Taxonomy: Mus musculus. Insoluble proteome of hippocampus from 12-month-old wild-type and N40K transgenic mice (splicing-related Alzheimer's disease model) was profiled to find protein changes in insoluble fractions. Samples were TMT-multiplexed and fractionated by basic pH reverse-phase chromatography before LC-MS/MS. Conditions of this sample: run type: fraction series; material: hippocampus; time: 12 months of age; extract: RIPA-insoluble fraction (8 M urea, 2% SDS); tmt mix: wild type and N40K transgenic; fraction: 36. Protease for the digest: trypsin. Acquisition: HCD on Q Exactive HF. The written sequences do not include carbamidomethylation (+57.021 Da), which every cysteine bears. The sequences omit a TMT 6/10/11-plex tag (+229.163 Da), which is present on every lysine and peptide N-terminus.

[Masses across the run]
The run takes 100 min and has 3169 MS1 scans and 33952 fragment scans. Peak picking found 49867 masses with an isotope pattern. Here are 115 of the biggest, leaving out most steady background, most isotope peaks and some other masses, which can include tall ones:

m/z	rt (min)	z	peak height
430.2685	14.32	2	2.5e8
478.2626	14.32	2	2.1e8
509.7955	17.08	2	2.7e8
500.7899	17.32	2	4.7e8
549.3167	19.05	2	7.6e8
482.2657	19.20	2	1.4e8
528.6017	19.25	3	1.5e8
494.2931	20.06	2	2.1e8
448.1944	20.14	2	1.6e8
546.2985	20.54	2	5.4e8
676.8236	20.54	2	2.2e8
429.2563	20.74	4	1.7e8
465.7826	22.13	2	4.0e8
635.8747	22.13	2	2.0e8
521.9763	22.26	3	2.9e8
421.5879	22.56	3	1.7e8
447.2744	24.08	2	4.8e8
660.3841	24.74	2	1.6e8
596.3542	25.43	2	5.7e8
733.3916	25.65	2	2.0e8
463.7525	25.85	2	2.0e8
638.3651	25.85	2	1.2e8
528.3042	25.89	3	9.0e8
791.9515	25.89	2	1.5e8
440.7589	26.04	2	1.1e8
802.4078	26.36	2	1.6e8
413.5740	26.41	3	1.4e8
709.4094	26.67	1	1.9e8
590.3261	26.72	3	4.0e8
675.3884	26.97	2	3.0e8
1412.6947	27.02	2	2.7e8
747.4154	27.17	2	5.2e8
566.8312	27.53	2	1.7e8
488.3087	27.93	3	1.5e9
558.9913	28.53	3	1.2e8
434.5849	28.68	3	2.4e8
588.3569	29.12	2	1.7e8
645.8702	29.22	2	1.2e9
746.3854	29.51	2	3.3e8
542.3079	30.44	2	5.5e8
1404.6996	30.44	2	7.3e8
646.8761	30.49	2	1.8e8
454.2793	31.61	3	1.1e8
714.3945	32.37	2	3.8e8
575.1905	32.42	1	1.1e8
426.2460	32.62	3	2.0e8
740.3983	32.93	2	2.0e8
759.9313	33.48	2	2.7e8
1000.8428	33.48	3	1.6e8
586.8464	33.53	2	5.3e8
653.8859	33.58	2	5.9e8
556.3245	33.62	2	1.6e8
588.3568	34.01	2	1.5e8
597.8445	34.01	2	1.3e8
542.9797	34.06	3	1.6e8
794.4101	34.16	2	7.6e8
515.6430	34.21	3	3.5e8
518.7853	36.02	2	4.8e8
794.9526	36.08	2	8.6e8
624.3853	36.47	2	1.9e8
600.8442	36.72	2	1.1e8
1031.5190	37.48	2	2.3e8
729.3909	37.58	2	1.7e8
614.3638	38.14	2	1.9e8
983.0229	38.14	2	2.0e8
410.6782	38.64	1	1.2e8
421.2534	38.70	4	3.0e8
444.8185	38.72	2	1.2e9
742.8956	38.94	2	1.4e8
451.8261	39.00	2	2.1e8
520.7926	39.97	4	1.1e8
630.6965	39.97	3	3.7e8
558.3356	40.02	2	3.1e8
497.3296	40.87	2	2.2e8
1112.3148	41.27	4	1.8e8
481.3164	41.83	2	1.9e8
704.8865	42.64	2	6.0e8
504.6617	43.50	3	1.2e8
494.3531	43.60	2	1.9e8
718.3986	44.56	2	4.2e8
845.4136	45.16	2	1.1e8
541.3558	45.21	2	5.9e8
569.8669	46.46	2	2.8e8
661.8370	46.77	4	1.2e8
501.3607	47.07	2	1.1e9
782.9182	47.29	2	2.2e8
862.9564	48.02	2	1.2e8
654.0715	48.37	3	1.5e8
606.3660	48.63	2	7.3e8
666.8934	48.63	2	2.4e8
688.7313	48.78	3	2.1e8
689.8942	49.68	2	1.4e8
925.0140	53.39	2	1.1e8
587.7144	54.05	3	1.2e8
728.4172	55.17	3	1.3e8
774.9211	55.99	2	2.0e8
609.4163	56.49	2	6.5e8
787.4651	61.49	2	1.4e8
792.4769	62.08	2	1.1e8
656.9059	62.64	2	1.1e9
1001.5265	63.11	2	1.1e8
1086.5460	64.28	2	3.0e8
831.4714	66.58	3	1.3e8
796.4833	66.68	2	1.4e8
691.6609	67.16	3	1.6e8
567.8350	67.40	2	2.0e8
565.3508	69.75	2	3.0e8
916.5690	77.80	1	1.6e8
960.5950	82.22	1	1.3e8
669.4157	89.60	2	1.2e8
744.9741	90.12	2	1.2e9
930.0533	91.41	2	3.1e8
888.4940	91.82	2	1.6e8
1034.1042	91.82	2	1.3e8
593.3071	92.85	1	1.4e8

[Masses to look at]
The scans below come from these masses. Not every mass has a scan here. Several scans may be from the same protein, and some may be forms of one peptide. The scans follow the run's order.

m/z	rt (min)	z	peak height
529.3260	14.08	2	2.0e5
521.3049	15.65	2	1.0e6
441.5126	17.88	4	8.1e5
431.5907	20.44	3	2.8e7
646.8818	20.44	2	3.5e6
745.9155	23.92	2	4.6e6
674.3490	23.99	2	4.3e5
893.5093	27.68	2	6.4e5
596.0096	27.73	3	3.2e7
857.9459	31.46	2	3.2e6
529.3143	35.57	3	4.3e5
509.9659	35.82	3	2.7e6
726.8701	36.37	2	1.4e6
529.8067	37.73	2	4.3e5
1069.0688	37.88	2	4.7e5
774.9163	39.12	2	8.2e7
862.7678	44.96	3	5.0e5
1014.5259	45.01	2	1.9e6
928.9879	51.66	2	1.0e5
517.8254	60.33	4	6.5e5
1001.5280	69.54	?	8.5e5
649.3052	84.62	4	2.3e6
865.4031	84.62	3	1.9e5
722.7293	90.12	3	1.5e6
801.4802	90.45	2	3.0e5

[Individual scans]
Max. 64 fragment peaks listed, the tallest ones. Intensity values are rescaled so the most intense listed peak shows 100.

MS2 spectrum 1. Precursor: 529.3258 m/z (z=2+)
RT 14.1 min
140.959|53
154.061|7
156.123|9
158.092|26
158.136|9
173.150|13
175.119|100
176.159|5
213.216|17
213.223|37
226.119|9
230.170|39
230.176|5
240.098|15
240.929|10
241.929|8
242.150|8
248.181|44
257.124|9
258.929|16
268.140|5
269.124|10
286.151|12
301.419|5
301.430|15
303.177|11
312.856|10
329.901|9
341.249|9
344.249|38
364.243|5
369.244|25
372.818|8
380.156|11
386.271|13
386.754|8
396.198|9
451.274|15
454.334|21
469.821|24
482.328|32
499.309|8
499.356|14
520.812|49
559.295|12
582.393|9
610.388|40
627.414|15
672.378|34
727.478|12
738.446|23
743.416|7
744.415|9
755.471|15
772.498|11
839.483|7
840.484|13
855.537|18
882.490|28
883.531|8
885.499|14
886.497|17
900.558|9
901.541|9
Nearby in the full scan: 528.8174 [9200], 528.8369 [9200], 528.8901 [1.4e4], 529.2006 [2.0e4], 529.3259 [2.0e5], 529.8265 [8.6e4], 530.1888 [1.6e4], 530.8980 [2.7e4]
Assignments: {"y1": 175.119, "y2": 303.177, "y5": 559.295, "y6": 672.378, "b1": 386.271, "b2": 499.356, "b3": 627.414, "b5": 755.471, "b6": 883.531, "y1-NH3": 158.092, "y2-NH3": 286.151, "b2-NH3": 482.328, "b3-NH3": 610.388, "b5-NH3": 738.446, "a5": 727.478, "a6": 855.537, "precursor-NH3^2": 520.812, "int(QAG)": 257.124, "tag ion": 230.170}
Sequences that fit: {"RIQAGQR": 0.45, "RLQAGQR": 0.45}

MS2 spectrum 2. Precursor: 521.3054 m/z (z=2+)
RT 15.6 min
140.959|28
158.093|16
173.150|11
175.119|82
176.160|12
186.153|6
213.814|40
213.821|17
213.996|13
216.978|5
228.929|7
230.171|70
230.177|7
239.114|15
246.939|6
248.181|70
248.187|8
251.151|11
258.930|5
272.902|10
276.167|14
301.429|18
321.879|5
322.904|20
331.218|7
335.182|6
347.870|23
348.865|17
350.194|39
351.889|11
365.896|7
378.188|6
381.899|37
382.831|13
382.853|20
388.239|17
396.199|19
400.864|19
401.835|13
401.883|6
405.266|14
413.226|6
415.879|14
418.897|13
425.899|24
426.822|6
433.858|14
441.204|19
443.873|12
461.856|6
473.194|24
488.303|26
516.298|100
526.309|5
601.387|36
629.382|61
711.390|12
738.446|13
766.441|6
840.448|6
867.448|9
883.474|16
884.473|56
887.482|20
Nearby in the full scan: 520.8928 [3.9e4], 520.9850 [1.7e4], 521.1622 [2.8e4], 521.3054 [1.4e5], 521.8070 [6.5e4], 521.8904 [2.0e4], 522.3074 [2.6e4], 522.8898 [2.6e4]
Assignments: {"y1": 175.119, "y2": 276.167, "y3": 413.226, "y4": 526.309, "y6": 711.390, "b1": 331.218, "b2": 388.239, "b3": 516.298, "b4": 629.382, "b5": 766.441, "y1-NH3": 158.093, "y3-NH3": 396.199, "a3": 488.303, "a4": 601.387, "a5": 738.446, "tag ion": 230.171}
Sequences that fit: {"TGQLHTR": 0.99}

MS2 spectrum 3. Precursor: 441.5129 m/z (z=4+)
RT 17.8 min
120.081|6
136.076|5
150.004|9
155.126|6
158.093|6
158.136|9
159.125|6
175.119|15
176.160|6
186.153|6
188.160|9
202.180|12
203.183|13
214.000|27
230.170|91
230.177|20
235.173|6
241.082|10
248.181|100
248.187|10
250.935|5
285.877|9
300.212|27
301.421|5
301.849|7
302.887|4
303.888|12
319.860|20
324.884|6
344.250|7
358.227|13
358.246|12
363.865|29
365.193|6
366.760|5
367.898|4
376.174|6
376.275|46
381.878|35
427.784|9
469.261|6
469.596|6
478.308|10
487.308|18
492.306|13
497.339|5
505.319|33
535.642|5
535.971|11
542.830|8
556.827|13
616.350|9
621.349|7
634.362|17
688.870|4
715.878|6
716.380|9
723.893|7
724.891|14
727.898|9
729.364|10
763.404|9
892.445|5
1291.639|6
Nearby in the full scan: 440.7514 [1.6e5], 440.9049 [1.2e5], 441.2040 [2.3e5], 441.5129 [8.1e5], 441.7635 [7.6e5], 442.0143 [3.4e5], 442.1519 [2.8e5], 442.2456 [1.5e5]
Assignments: {"y1": 376.275, "y2": 505.319, "y3": 634.362, "y4": 763.404, "y5": 892.445, "b1": 358.227, "b2^2": 358.246, "y2-H2O": 487.308, "y3-H2O": 616.350, "b3-NH3^2": 427.784, "b4-NH3^2": 492.306, "b5-NH3^2": 556.827, "b6-NH3^2": 621.349, "tag ion": 230.170}
Sequences that fit: {"QKREEEEK": 0.80, "KRQEEEEK": 0.15}

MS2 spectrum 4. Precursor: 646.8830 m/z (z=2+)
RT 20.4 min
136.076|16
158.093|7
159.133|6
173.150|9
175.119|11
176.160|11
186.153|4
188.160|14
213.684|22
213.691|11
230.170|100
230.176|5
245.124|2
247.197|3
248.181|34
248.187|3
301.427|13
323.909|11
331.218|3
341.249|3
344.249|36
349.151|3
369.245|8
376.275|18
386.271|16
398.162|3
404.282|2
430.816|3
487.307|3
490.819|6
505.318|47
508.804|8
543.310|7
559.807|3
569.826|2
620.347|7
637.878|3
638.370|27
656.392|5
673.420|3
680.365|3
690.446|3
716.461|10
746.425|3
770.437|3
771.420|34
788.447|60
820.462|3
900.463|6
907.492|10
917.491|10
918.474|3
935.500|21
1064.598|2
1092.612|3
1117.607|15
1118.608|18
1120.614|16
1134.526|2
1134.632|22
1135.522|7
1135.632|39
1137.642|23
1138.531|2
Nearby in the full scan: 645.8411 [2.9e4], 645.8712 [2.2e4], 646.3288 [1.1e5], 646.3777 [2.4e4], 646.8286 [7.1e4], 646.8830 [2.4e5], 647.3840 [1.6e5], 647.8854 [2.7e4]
Assignments: {"y1": 376.275, "y2": 505.318, "y3": 620.347, "y5": 820.462, "y6": 907.492, "b1": 386.271, "b4": 673.420, "b5": 788.447, "b6": 917.491, "y2-H2O": 487.307, "b3-NH3": 543.310, "b4-NH3": 656.392, "b5-H2O": 770.437, "b5-NH3": 771.420, "b6-NH3": 900.463, "precursor-H2O^2": 637.878, "precursor-NH3^2": 638.370, "tag ion": 230.170}
Sequences that fit: {"RSSLDEK": 0.99}

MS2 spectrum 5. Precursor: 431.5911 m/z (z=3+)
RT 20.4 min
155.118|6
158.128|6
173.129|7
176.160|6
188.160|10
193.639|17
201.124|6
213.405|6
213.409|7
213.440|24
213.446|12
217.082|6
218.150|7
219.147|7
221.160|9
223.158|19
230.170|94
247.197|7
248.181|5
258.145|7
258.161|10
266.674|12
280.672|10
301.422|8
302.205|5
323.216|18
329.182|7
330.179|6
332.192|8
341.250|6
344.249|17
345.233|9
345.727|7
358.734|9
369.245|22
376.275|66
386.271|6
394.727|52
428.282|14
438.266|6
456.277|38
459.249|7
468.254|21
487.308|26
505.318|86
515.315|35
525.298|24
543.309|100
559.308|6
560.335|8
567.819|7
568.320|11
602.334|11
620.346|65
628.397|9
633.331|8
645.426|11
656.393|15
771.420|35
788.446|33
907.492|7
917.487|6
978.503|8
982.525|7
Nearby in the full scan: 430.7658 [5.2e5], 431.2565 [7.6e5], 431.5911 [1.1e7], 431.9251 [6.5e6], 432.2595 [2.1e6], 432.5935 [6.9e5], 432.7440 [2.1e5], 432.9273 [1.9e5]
Same neutral mass as scan 4, in a different charge state and at about the same time. The peaks in common include scan 4's b1, b5, b6, y1, y2, y3 and y6.
Assignments: {"y1": 376.275, "y2": 505.318, "y3": 620.346, "y6": 907.492, "b1": 386.271, "b1^2": 193.639, "b3": 560.335, "b3^2": 280.672, "b5": 788.446, "b5^2": 394.727, "b6": 917.487, "b6^2": 459.249, "y2-H2O": 487.308, "y3-H2O": 602.334, "b2-NH3": 456.277, "b3-NH3": 543.309, "b4-NH3": 656.393, "b5-NH3": 771.420, "int(SL-CO)": 173.129, "int(SL)": 201.124, "tag ion": 230.170}
Sequences that fit: {"RSSLDEK": 0.99}

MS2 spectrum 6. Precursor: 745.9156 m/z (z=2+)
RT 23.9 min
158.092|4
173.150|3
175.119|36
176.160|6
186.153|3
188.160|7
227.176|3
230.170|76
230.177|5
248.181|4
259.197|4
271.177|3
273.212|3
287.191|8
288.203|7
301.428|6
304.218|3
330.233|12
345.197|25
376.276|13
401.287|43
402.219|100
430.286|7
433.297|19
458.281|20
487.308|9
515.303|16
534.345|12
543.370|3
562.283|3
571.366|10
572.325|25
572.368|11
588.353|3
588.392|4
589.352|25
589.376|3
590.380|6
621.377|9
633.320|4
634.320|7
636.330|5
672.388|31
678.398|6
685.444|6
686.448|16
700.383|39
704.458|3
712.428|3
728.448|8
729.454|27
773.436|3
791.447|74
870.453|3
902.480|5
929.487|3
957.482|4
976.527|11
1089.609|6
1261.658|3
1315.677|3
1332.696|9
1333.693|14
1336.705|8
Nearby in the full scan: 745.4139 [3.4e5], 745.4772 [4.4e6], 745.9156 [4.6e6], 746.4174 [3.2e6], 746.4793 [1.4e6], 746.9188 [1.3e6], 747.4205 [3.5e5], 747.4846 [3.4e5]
Assignments: {"y1": 376.276, "y2": 433.297, "y3": 534.345, "y4": 621.377, "y5": 678.398, "y6": 791.447, "y8": 976.527, "y9": 1089.609, "b1": 287.191, "b2": 402.219, "b3": 515.303, "b4": 572.325, "b5": 700.383, "b7": 870.453, "b8": 957.482, "y6-H2O": 773.436, "y7-NH3": 902.480, "a1": 259.197, "a3": 487.308, "a5": 672.388, "a8": 929.487, "tag ion": 230.170}
Sequences that fit: {"GDIGQP[Oxidation]GSTGK": 0.90}

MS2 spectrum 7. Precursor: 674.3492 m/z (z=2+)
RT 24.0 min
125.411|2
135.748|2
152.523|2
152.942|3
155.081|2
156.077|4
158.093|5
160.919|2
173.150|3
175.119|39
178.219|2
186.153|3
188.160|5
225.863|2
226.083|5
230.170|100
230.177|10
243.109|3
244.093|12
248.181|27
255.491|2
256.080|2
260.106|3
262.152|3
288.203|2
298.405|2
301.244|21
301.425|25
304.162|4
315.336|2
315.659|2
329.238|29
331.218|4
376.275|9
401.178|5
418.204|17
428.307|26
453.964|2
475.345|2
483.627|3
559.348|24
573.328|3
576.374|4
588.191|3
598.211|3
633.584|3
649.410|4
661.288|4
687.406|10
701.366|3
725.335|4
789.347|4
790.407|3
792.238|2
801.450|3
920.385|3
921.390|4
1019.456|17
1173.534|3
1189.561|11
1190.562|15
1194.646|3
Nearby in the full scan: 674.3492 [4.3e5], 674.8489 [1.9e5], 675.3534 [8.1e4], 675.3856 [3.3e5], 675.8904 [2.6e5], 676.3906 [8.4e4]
Assignments: {"y1": 175.119, "y2": 304.162, "y3": 418.204, "y5": 661.288, "y6": 789.347, "y7": 920.385, "y8": 1019.456, "b1": 329.238, "b2": 428.307, "b3": 559.348, "b4": 687.406, "b5": 801.450, "y1-NH3": 158.093, "y3-NH3": 401.178, "a1": 301.244, "int(NE-H2O)": 226.083, "int(QN)": 243.109, "int(NE)": 244.093, "int(MQ)": 260.106, "tag ion": 230.170}
Sequences that fit: {"VVMQNENER": 0.99}

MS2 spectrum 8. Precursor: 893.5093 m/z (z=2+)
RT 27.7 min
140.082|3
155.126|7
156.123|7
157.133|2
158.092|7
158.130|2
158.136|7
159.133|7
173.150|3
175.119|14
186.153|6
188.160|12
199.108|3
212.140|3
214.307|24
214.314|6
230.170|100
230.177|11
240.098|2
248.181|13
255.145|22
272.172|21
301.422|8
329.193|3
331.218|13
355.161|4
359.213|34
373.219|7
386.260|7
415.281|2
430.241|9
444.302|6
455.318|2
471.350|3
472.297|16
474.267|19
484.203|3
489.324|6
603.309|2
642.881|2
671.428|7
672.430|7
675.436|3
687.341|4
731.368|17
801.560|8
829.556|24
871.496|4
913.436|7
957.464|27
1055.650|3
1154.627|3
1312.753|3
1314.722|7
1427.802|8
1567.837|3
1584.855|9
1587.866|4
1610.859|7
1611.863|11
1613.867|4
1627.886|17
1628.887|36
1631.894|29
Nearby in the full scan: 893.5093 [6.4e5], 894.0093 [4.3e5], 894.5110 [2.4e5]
Assignments: {"y1": 175.119, "y2": 272.172, "y3": 373.219, "y4": 474.267, "y5": 603.309, "y6": 731.368, "y8": 957.464, "y9": 1314.722, "y10": 1427.802, "b1": 359.213, "b2": 472.297, "b3": 829.556, "b5": 1055.650, "b7": 1312.753, "y1-NH3": 158.092, "y2-NH3": 255.145, "a1": 331.218, "a2": 444.302, "a3": 801.560, "int(PEQ)": 355.161, "int(PEQE)": 484.203, "tag ion": 230.170}
Sequences that fit: {"ELKPEQETTPR": 0.99}

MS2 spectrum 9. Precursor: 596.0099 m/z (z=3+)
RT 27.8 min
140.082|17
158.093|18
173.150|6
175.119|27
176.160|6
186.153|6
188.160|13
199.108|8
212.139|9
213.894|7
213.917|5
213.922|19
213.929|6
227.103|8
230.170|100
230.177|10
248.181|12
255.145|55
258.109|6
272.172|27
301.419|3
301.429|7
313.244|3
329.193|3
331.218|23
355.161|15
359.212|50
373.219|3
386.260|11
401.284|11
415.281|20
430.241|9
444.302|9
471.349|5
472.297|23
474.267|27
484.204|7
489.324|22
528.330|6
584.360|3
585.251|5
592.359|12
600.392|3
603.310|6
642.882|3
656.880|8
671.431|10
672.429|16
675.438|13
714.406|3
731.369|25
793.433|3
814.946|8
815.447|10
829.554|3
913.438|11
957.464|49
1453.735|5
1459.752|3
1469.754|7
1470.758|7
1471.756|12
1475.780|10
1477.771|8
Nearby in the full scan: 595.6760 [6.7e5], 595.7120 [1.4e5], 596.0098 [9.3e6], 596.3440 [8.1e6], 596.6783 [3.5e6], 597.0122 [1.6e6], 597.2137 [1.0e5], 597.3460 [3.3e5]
The same neutral mass as scan 8, at another charge and at about the same time. The peaks in common include that scan's b3, y1, y2, y3, y4, y5, y6 and y8.
Assignments: {"y1": 175.119, "y2": 272.172, "y3": 373.219, "y4": 474.267, "y5": 603.310, "y6": 731.369, "y8": 957.464, "y10^2": 714.406, "b1": 359.212, "b2": 472.297, "b3": 829.554, "b3^2": 415.281, "b5^2": 528.330, "b6^2": 592.359, "b7^2": 656.880, "y1-NH3": 158.093, "y2-NH3": 255.145, "a1": 331.218, "a2": 444.302, "int(TP)": 199.108, "int(PE)": 227.103, "int(EQ)": 258.109, "int(PEQ)": 355.161, "int(LK)": 471.349, "int(PEQE)": 484.204, "int(KPE)": 584.360, "int(PEQET)": 585.251, "tag ion": 230.170}
Sequences that fit: {"ELKPEQETTPR": 0.99}

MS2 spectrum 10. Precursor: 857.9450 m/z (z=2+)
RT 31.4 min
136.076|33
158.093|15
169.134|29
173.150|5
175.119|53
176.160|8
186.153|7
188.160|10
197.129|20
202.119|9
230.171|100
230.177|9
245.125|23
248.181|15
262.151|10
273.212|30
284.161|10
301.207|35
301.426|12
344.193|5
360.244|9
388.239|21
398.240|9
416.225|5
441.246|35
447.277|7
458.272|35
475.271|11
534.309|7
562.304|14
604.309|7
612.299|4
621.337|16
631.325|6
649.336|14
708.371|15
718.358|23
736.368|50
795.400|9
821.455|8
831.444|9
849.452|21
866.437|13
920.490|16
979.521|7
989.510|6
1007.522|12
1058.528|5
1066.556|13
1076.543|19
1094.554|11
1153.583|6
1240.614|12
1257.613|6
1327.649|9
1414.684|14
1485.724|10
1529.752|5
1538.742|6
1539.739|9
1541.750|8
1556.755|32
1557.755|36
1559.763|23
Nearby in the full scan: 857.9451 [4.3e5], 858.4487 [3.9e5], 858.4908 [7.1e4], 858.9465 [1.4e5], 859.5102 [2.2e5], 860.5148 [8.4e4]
Assignments: {"y1": 175.119, "y2": 262.151, "y4": 458.272, "y5": 621.337, "y6": 708.371, "y7": 795.400, "y8": 866.437, "y9": 979.521, "y10": 1066.556, "y11": 1153.583, "y12": 1240.614, "y13": 1327.649, "y14": 1414.684, "b1": 301.207, "b2": 388.239, "b3": 475.271, "b4": 562.304, "b5": 649.336, "b6": 736.368, "b7": 849.452, "b8": 920.490, "b9": 1007.522, "b10": 1094.554, "b11": 1257.613, "y1-NH3": 158.093, "y2-NH3": 245.125, "y3-NH3": 344.193, "y4-NH3": 441.246, "y5-NH3": 604.309, "y12-NH3^2": 612.299, "b5-H2O": 631.325, "b6-H2O": 718.358, "b7-H2O": 831.444, "b9-H2O": 989.510, "b10-H2O": 1076.543, "a1": 273.212, "a2": 360.244, "a3": 447.277, "a4": 534.309, "a7": 821.455, "int(PV-CO)": 169.134, "int(PV)": 197.129, "int(PVS)": 284.161, "imm(Y)": 136.076, "tag ion": 230.171}
Sequences that fit: {"ASSSSSIASSYPVSR": 0.99}

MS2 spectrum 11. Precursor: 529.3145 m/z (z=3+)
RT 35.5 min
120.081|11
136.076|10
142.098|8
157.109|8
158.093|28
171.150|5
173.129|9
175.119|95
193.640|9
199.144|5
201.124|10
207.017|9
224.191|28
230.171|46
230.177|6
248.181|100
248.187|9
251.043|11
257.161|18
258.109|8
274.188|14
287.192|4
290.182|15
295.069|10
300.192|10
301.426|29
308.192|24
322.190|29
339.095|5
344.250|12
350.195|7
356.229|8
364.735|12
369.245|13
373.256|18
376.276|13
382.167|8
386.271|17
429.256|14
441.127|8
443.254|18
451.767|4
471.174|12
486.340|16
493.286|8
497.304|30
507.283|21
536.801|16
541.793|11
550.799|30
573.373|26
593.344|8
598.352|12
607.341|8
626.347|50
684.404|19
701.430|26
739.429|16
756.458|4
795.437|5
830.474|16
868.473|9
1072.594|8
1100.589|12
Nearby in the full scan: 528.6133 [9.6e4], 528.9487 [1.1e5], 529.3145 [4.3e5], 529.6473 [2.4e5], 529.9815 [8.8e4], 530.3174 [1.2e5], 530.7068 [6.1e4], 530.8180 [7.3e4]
Assignments: {"y1": 175.119, "y2": 274.188, "y3": 373.256, "y4": 486.340, "y5": 573.373, "y5^2": 287.192, "y6": 701.430, "y7": 830.474, "y9": 1072.594, "y9^2": 536.801, "b1": 386.271, "b1^2": 193.640, "b3^2": 322.190, "b4": 756.458, "b5^2": 443.254, "b6^2": 507.283, "b7": 1100.589, "b7^2": 550.799, "b8^2": 607.341, "y1-H2O": 157.109, "y1-NH3": 158.093, "y2-NH3": 257.161, "y3-NH3": 356.229, "y6-NH3": 684.404, "b2-NH3": 497.304, "b3-NH3": 626.347, "b4-NH3": 739.429, "b5-NH3": 868.473, "b7-H2O^2": 541.793, "int(VV-CO)": 171.150, "int(SL-CO)": 173.129, "int(VV)": 199.144, "int(SL)": 201.124, "int(QE)": 258.109, "int(SLV)": 300.192, "tag ion": 230.171}
Sequences that fit: {"RQELEQSLVVR": 0.99}

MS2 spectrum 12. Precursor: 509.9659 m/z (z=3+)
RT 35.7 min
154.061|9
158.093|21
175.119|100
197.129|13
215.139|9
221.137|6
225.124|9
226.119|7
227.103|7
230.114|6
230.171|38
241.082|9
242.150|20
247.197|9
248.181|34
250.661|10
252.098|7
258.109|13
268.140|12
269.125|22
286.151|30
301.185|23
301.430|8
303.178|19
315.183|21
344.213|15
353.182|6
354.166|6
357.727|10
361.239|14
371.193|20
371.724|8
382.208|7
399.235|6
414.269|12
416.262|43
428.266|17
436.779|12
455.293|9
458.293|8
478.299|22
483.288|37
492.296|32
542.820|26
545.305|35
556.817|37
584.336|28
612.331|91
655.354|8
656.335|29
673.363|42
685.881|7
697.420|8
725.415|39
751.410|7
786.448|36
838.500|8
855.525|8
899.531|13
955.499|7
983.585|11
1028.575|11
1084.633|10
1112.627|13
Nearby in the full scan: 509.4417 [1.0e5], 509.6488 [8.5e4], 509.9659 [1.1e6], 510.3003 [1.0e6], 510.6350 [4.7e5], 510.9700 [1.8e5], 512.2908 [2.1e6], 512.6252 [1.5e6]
Assignments: {"y1": 175.119, "y2": 303.178, "y3": 416.262, "y4": 545.305, "y5": 673.363, "y6": 786.448, "y7": 899.531, "y8": 1028.575, "b1": 344.213, "b2^2": 250.661, "b3^2": 315.183, "b4^2": 371.724, "b5": 855.525, "b5^2": 428.266, "b6": 983.585, "b6^2": 492.296, "b7": 1112.627, "b7^2": 556.817, "y1-NH3": 158.093, "y2-NH3": 286.151, "y3-NH3": 399.235, "y5-H2O": 655.354, "y5-NH3": 656.335, "b2-NH3": 483.288, "b2-NH3^2": 242.150, "b3-NH3": 612.331, "b4-NH3": 725.415, "b5-NH3": 838.500, "a7": 1084.633, "int(QE-CO)": 230.114, "int(QE)": 258.109, "int(LQE-H2O)": 353.182, "int(LQE)": 371.193, "tag ion": 230.171}
Sequences that fit: {"NREILQEIQR": 0.99}

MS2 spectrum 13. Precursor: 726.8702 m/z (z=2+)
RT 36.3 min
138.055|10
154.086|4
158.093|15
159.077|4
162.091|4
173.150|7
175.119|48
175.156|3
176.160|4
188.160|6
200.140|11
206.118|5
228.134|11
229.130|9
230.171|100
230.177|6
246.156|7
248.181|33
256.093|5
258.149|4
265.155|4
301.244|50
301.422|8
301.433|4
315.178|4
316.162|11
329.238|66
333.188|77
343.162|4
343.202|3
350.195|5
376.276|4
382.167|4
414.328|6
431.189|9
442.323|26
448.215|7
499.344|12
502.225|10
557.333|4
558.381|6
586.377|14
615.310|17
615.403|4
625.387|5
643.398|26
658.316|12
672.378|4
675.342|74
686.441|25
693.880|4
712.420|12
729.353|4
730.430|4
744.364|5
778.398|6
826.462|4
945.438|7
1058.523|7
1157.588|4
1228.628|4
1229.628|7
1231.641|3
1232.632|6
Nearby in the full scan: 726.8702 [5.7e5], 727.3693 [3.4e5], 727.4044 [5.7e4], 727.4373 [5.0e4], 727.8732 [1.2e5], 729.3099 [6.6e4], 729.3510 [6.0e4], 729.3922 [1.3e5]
Assignments: no ion series assigned
Sequences that fit: unidentified

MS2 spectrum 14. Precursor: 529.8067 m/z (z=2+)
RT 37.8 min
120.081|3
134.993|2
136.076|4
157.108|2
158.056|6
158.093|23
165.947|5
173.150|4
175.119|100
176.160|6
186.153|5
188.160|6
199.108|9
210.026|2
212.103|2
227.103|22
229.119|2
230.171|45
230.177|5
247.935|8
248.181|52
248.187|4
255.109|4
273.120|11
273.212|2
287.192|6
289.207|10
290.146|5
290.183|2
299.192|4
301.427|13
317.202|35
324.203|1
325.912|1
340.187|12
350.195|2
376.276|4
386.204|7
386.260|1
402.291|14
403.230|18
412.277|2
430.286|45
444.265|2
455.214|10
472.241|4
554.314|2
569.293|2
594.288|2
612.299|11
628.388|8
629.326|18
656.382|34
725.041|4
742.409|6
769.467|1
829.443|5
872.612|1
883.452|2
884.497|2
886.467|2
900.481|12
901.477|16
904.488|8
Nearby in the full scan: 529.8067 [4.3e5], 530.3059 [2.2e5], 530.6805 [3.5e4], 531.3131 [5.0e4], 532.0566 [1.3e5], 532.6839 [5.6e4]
Assignments: {"y1": 175.119, "y2": 290.146, "y3": 403.230, "y5": 629.326, "y6": 742.409, "b1": 317.202, "b2": 430.286, "b4": 656.382, "b5": 769.467, "b6": 884.497, "y1-H2O": 157.108, "y1-NH3": 158.093, "y2-NH3": 273.120, "y3-NH3": 386.204, "y5-NH3": 612.299, "b2-H2O": 412.277, "a1": 289.207, "a2": 402.291, "a4": 628.388, "int(PE-CO)": 199.108, "int(PE)": 227.103, "int(LD)": 229.119, "int(LPE)": 340.187, "int(PELD)": 455.214, "tag ion": 230.171}
Sequences that fit: {"SLPELDR": 0.90}

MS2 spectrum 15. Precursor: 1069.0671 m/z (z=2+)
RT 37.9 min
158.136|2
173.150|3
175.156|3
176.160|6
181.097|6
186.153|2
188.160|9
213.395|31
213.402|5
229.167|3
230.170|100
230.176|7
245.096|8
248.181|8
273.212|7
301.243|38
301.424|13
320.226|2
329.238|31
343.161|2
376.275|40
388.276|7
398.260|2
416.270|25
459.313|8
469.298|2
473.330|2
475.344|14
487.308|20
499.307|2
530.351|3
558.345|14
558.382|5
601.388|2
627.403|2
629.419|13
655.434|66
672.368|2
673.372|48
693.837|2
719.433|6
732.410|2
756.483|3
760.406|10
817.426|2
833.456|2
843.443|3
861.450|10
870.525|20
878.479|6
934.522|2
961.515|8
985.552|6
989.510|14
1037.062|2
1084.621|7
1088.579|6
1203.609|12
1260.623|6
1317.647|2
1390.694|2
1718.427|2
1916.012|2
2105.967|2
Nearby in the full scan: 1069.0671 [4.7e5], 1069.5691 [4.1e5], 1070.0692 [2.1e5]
Assignments: {"y1": 376.275, "y2": 475.344, "y4": 719.433, "y7": 934.522, "b1": 329.238, "b2": 416.270, "b3": 487.308, "b4": 558.345, "b5": 673.372, "b6": 760.406, "b7": 861.450, "b8": 989.510, "b9": 1088.579, "b10": 1203.609, "b11": 1260.623, "b12": 1317.647, "y3-CH4SO": 558.382, "y4-CH4SO": 655.434, "y5-CH4SO": 756.483, "y7-CH4SO": 870.525, "y8-CH4SO": 985.552, "y9-CH4SO": 1084.621, "b2-H2O": 398.260, "b3-H2O": 469.298, "b7-H2O": 843.443, "a1": 301.243, "a2": 388.276, "a3": 459.313, "a4": 530.351, "a6": 732.410, "a7": 833.456, "a8": 961.515, "precursor-CH4SO^2": 1037.062, "int(PM[Oxidation])": 245.096, "int(QVD)": 343.161, "tag ion": 230.170}
Sequences that fit: {"VSAADSTQVDGGTPM[Oxidation]VK": 0.99}

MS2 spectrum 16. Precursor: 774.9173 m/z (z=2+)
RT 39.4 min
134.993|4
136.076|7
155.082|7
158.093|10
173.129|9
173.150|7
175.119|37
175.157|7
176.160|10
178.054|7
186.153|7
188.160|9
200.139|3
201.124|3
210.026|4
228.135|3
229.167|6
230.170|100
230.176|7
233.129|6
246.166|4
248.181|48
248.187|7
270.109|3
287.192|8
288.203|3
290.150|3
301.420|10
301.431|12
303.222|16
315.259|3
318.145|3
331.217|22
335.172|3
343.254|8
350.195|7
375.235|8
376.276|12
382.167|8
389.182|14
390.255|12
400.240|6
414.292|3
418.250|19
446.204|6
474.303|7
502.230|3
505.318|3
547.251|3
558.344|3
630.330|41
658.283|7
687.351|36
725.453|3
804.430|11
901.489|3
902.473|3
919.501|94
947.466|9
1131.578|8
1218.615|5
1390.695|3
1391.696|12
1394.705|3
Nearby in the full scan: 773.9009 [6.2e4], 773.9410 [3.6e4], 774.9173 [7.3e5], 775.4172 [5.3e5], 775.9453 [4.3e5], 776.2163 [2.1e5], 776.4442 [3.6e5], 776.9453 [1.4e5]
Assignments: {"y1": 175.119, "y2": 288.203, "y3": 375.235, "y4": 474.303, "y8": 919.501, "y10": 1131.578, "y11": 1218.615, "b1": 331.217, "b2": 418.250, "b4": 630.330, "b5": 687.351, "b7": 947.466, "y1-NH3": 158.093, "y8-H2O": 901.489, "y8-NH3": 902.473, "b2-H2O": 400.240, "a1": 303.222, "a2": 390.255, "int(GP)": 155.082, "int(SL-CO)": 173.129, "int(QV-CO)": 200.139, "int(SL)": 201.124, "int(QV)": 228.135, "int(PDG)": 270.109, "int(GPY)": 318.145, "int(PYQ)": 389.182, "int(GPYQ)": 446.204, "int(PDGPYQ)": 658.283, "imm(Y)": 136.076, "tag ion": 230.170}
Sequences that fit: {"TSPDGPYQVSLR": 0.99}

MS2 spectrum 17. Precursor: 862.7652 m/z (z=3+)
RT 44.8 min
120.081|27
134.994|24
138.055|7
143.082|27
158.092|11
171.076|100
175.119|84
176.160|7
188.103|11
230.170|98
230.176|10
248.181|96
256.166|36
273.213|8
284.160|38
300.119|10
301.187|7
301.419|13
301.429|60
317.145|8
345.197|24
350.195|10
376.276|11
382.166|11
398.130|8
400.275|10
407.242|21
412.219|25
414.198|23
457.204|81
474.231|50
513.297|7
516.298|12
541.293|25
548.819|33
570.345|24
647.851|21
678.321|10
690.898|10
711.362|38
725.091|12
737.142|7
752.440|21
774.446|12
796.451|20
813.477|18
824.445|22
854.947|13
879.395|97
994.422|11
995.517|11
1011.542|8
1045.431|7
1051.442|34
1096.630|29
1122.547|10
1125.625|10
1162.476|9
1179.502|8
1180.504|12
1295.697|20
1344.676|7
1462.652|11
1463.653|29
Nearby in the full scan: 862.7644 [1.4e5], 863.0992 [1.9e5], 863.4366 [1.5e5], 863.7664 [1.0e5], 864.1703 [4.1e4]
Assignments: {"y1": 175.119, "y4": 474.231, "y6": 678.321, "y9": 879.395, "y10": 994.422, "y11": 1051.442, "y12": 1179.502, "y15": 1462.652, "b1": 345.197, "b8": 1011.542, "b11^2": 647.851, "y1-NH3": 158.092, "y4-NH3": 457.204, "y12-NH3": 1162.476, "b3-NH3": 541.293, "b5-NH3": 711.362, "b6-NH3": 824.445, "int(P[Oxidation]GL)": 284.160, "int(P[Oxidation]GE)": 300.119, "int(P[Oxidation]GIQ)": 412.219, "int(IQGD)": 414.198, "imm(F)": 120.081, "tag ion": 230.170}
Sequences that fit: {"DGRP[Oxidation]GLP[Oxidation]GLP[Oxidation]GIQGDGGSGFP[Oxidation]GER": 0.40, "another sequence or form": 0.60}

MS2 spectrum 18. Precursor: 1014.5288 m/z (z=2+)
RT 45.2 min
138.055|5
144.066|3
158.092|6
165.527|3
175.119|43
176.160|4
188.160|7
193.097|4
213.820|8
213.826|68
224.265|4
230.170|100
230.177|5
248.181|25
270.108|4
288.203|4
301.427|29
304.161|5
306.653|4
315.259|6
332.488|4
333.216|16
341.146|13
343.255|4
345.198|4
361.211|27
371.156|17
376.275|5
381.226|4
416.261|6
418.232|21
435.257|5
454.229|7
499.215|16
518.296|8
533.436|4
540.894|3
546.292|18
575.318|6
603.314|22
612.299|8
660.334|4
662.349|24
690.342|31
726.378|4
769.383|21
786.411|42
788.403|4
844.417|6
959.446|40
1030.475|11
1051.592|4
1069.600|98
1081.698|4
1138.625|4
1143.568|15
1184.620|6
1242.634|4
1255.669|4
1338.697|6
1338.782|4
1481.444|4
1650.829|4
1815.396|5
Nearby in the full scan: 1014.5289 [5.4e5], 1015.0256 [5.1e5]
Assignments: {"y1": 175.119, "y2": 288.203, "y3": 416.261, "y7": 786.411, "y10": 1069.600, "y11": 1184.620, "y13": 1338.697, "b1": 361.211, "b2": 418.232, "b3": 546.292, "b4": 603.314, "b5": 690.342, "b7": 844.417, "b8": 959.446, "b9": 1030.475, "b10": 1143.568, "b11": 1242.634, "y1-NH3": 158.092, "y10-H2O": 1051.592, "b6-H2O": 769.383, "a1": 333.216, "a3": 518.296, "a4": 575.318, "a5": 662.349, "int(PGD)": 270.108, "int(PGDA)": 341.146, "int(PSGE)": 371.156, "int(PGDAL)": 454.229, "int(PSGEQ)": 499.215, "int(PSGEQL)": 612.299, "tag ion": 230.170}
Sequences that fit: {"MGQGSPGDALVPSGEQLR": 0.99}

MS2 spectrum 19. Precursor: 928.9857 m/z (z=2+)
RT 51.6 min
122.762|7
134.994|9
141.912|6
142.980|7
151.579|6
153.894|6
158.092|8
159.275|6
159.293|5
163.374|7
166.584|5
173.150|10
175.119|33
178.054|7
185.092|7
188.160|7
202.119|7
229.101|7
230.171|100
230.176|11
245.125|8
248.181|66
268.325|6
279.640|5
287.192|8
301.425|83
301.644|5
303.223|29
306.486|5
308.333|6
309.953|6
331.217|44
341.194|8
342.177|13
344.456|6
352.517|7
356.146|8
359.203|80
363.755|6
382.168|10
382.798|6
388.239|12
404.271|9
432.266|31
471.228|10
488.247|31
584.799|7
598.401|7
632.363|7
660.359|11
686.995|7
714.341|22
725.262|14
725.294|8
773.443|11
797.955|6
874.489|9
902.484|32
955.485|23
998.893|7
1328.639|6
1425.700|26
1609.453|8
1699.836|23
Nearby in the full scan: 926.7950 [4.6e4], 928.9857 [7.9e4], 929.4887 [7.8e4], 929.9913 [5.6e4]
Assignments: {"y1": 175.119, "y3": 359.203, "y4": 488.247, "y6": 714.341, "y8": 955.485, "y11": 1328.639, "y12": 1425.700, "b1": 331.217, "b2": 432.266, "b4": 660.359, "b5": 773.443, "b6": 902.484, "y1-NH3": 158.092, "y2-NH3": 245.125, "y3-H2O": 341.194, "y3-NH3": 342.177, "a1": 303.223, "a2": 404.271, "a4": 632.363, "a6": 874.489, "int(PS)": 185.092, "int(PM)": 229.101, "int(PEE)": 356.146, "int(PMLQ[Deamidated])": 471.228, "tag ion": 230.171}
Sequences that fit: {"TTPMLQ[Deamidated]LQPEEPSR": 0.99}

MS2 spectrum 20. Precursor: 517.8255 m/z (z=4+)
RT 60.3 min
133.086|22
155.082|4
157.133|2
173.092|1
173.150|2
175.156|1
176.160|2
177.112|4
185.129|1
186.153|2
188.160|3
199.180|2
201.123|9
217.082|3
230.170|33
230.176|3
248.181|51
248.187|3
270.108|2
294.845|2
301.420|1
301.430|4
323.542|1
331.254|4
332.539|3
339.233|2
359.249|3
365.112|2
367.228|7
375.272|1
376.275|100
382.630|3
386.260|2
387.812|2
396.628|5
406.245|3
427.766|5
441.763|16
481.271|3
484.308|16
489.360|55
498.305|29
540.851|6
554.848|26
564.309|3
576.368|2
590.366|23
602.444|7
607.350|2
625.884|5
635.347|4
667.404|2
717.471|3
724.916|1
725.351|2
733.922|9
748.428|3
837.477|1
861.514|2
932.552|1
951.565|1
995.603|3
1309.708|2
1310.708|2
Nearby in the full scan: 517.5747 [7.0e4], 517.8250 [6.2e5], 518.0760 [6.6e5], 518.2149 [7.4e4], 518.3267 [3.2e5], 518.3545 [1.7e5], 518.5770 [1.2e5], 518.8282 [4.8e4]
Assignments: no ion series assigned
Sequences that fit: not identified

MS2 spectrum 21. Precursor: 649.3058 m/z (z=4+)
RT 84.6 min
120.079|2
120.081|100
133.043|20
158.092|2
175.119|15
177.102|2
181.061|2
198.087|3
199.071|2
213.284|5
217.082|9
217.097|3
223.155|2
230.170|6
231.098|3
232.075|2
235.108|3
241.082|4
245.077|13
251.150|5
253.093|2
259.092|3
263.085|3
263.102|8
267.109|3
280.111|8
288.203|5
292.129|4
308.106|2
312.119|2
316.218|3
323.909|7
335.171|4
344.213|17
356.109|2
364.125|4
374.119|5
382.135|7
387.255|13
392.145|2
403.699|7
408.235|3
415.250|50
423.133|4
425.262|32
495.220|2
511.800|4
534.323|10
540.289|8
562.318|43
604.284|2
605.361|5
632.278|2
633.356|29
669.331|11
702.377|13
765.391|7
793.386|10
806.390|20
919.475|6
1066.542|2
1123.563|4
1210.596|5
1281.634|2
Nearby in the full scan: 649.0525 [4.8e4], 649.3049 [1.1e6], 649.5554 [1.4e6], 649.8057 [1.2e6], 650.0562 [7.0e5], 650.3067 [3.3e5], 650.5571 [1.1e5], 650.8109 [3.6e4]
Assignments: {"y1": 175.119, "y2": 288.203, "y3": 425.262, "y4": 540.289, "y5": 669.331, "y5^2": 335.171, "y6": 806.390, "y6^2": 403.699, "y7": 919.475, "y8": 1066.542, "y9": 1123.563, "y10": 1210.596, "y11": 1281.634, "b1": 344.213, "b2": 415.250, "b3": 562.318, "b4": 633.356, "b5": 793.386, "y1-NH3": 158.092, "y3-NH3": 408.235, "a1": 316.218, "a2": 387.255, "a3": 534.323, "a4": 605.361, "a5": 765.391, "int(DE-CO)": 217.082, "int(IH-CO)": 223.155, "int(EE-CO)": 231.098, "int(AC)": 232.075, "int(FD-CO)": 235.108, "int(EE-H2O)": 241.082, "int(DE)": 245.077, "int(IH)": 251.150, "int(DH)": 253.093, "int(EE)": 259.092, "int(FD)": 263.102, "int(HE)": 267.109, "int(CF-CO)": 280.111, "int(SGF)": 292.129, "int(CF)": 308.106, "int(DEE-H2O)": 356.109, "int(HED-H2O)": 364.125, "int(DEE)": 374.119, "int(HED)": 382.135, "int(FDE)": 392.145, "int(CFD)": 423.133, "int(IHED)": 495.220, "imm(F)": 120.081, "imm(C(cam))": 133.043, "tag ion": 230.170}
Sequences that fit: {"NAFACFDEEASGFIHEDHLR": 0.99}

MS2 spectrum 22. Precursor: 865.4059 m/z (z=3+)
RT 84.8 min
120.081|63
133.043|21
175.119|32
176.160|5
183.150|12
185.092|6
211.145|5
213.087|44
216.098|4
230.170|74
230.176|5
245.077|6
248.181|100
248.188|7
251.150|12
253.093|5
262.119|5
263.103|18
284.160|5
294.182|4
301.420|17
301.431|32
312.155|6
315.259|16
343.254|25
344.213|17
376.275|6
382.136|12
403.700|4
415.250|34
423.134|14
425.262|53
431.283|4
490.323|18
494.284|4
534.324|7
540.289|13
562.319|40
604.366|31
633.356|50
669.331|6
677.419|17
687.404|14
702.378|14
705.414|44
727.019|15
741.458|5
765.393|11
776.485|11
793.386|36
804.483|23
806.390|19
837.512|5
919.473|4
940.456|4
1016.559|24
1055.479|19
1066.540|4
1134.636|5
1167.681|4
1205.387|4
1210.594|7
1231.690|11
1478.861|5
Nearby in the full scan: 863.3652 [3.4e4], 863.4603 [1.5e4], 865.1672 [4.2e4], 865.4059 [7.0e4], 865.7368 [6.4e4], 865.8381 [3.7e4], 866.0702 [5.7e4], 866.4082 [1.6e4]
Same neutral mass as scan 21, at another charge and at about the same time. The peaks in common include scan 21's y3, y4, y5, y6, y6^2, y7, y8 and y10.
Assignments: {"y1": 175.119, "y3": 425.262, "y4": 540.289, "y5": 669.331, "y6": 806.390, "y6^2": 403.700, "y7": 919.473, "y8": 1066.540, "y10": 1210.594, "b1": 344.213, "b2": 415.250, "b3": 562.319, "b4": 633.356, "b5": 793.386, "b6": 940.456, "b7": 1055.479, "a3": 534.324, "a5": 765.393, "int(ASG)": 216.098, "int(HED)": 382.136, "int(CFD)": 423.134, "imm(F)": 120.081, "imm(C(cam))": 133.043, "tag ion": 230.170}
Sequences that fit: {"NAFACFDEEASGFIHEDHLR": 0.99}

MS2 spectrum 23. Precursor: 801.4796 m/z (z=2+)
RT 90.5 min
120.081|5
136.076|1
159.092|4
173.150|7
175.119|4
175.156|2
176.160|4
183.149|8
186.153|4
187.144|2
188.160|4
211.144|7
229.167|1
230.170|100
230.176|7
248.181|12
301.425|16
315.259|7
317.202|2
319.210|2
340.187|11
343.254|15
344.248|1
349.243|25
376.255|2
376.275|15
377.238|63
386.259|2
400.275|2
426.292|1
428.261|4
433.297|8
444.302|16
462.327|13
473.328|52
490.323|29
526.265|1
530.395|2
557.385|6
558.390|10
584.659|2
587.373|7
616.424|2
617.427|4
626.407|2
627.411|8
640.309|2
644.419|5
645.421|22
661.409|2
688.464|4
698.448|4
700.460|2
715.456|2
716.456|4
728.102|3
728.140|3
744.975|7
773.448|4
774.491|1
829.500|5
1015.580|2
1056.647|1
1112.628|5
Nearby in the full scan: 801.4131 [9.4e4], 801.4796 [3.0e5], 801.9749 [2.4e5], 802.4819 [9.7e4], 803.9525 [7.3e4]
Assignments: {"y1": 376.275, "y2": 473.328, "y4": 773.448, "y7": 1112.628, "b1": 377.238, "b2": 490.323, "b3": 587.373, "b4": 700.460, "b5": 829.500, "b6": 1015.580, "a1": 349.243, "a2": 462.327, "int(PLE)": 340.187, "int(PLEW)": 526.265, "int(PLEWN)": 640.309, "imm(F)": 120.081, "imm(W)": 159.092, "tag ion": 230.170}
Sequences that fit: {"FIPLEWNPK": 0.99}

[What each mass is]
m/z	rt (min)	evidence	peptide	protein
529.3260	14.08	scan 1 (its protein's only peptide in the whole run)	RIQAGQR (I or L uncertain)	H1.8 (or a close relative) (rests on one peptide)
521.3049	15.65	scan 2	TGQLHTR	Col4a6
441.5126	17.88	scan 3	QKREEEEK (uncertain)	Arglu1, if the peptide is right
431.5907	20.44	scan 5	RSSLDEK	Arglu1
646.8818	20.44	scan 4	RSSLDEK	Arglu1
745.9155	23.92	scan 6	GDIGQP[Oxidation]GSTGK	Col4a6
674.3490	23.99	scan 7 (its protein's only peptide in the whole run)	VVMQNENER	Myo1f (rests on one peptide)
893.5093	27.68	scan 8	ELKPEQETTPR	Epb41l1
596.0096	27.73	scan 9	ELKPEQETTPR	Epb41l1
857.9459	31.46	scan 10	ASSSSSIASSYPVSR	Arhgef17
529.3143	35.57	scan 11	RQELEQSLVVR	Smarcd3
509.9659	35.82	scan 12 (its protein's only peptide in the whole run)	NREILQEIQR	Dtna (or a close relative) (rests on one peptide)
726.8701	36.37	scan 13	not assigned	-
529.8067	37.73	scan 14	SLPELDR	Epb41l1
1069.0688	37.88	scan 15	VSAADSTQVDGGTPM[Oxidation]VK	Epb41l1
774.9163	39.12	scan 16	TSPDGPYQVSLR	Lama5
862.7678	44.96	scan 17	DGRP[Oxidation]GLP[Oxidation]GLP[Oxidation]GIQGDGGSGFP[Oxidation]GER (only a guess)	Col4a6, if the peptide is right
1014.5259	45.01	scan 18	MGQGSPGDALVPSGEQLR	Lama5
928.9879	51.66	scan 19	TTPMLQ[Deamidated]LQPEEPSR	Lama5
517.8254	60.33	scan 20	not assigned	-
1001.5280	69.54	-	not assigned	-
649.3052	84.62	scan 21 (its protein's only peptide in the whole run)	NAFACFDEEASGFIHEDHLR	Myl9 (rests on one peptide)
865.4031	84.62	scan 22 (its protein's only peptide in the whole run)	NAFACFDEEASGFIHEDHLR	Myl9 (rests on one peptide)
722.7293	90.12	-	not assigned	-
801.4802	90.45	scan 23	FIPLEWNPK	Cntnap4

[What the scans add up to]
- Scans 2 and 6: 2 peptides of Type IV collagen alpha 6 chain (Col4a6, Q9ESQ1). These scans cover residues 849-859 and 1674-1680 of its 1691 residues. Scan 17 may belong here too.
- Scans 8, 9, 14 and 15: 3 peptides of Band 4.1-like protein 1 (Epb41l1, Q9Z2H5). These scans cover residues 481-491, 639-645 and 720-736 of its 879 residues.
- Scans 16, 18 and 19: 3 peptides of Laminin subunit alpha-5 (Lama5, Q61001). These scans cover residues 2298-2315, 3170-3181 and 3234-3247 of its 3718 residues.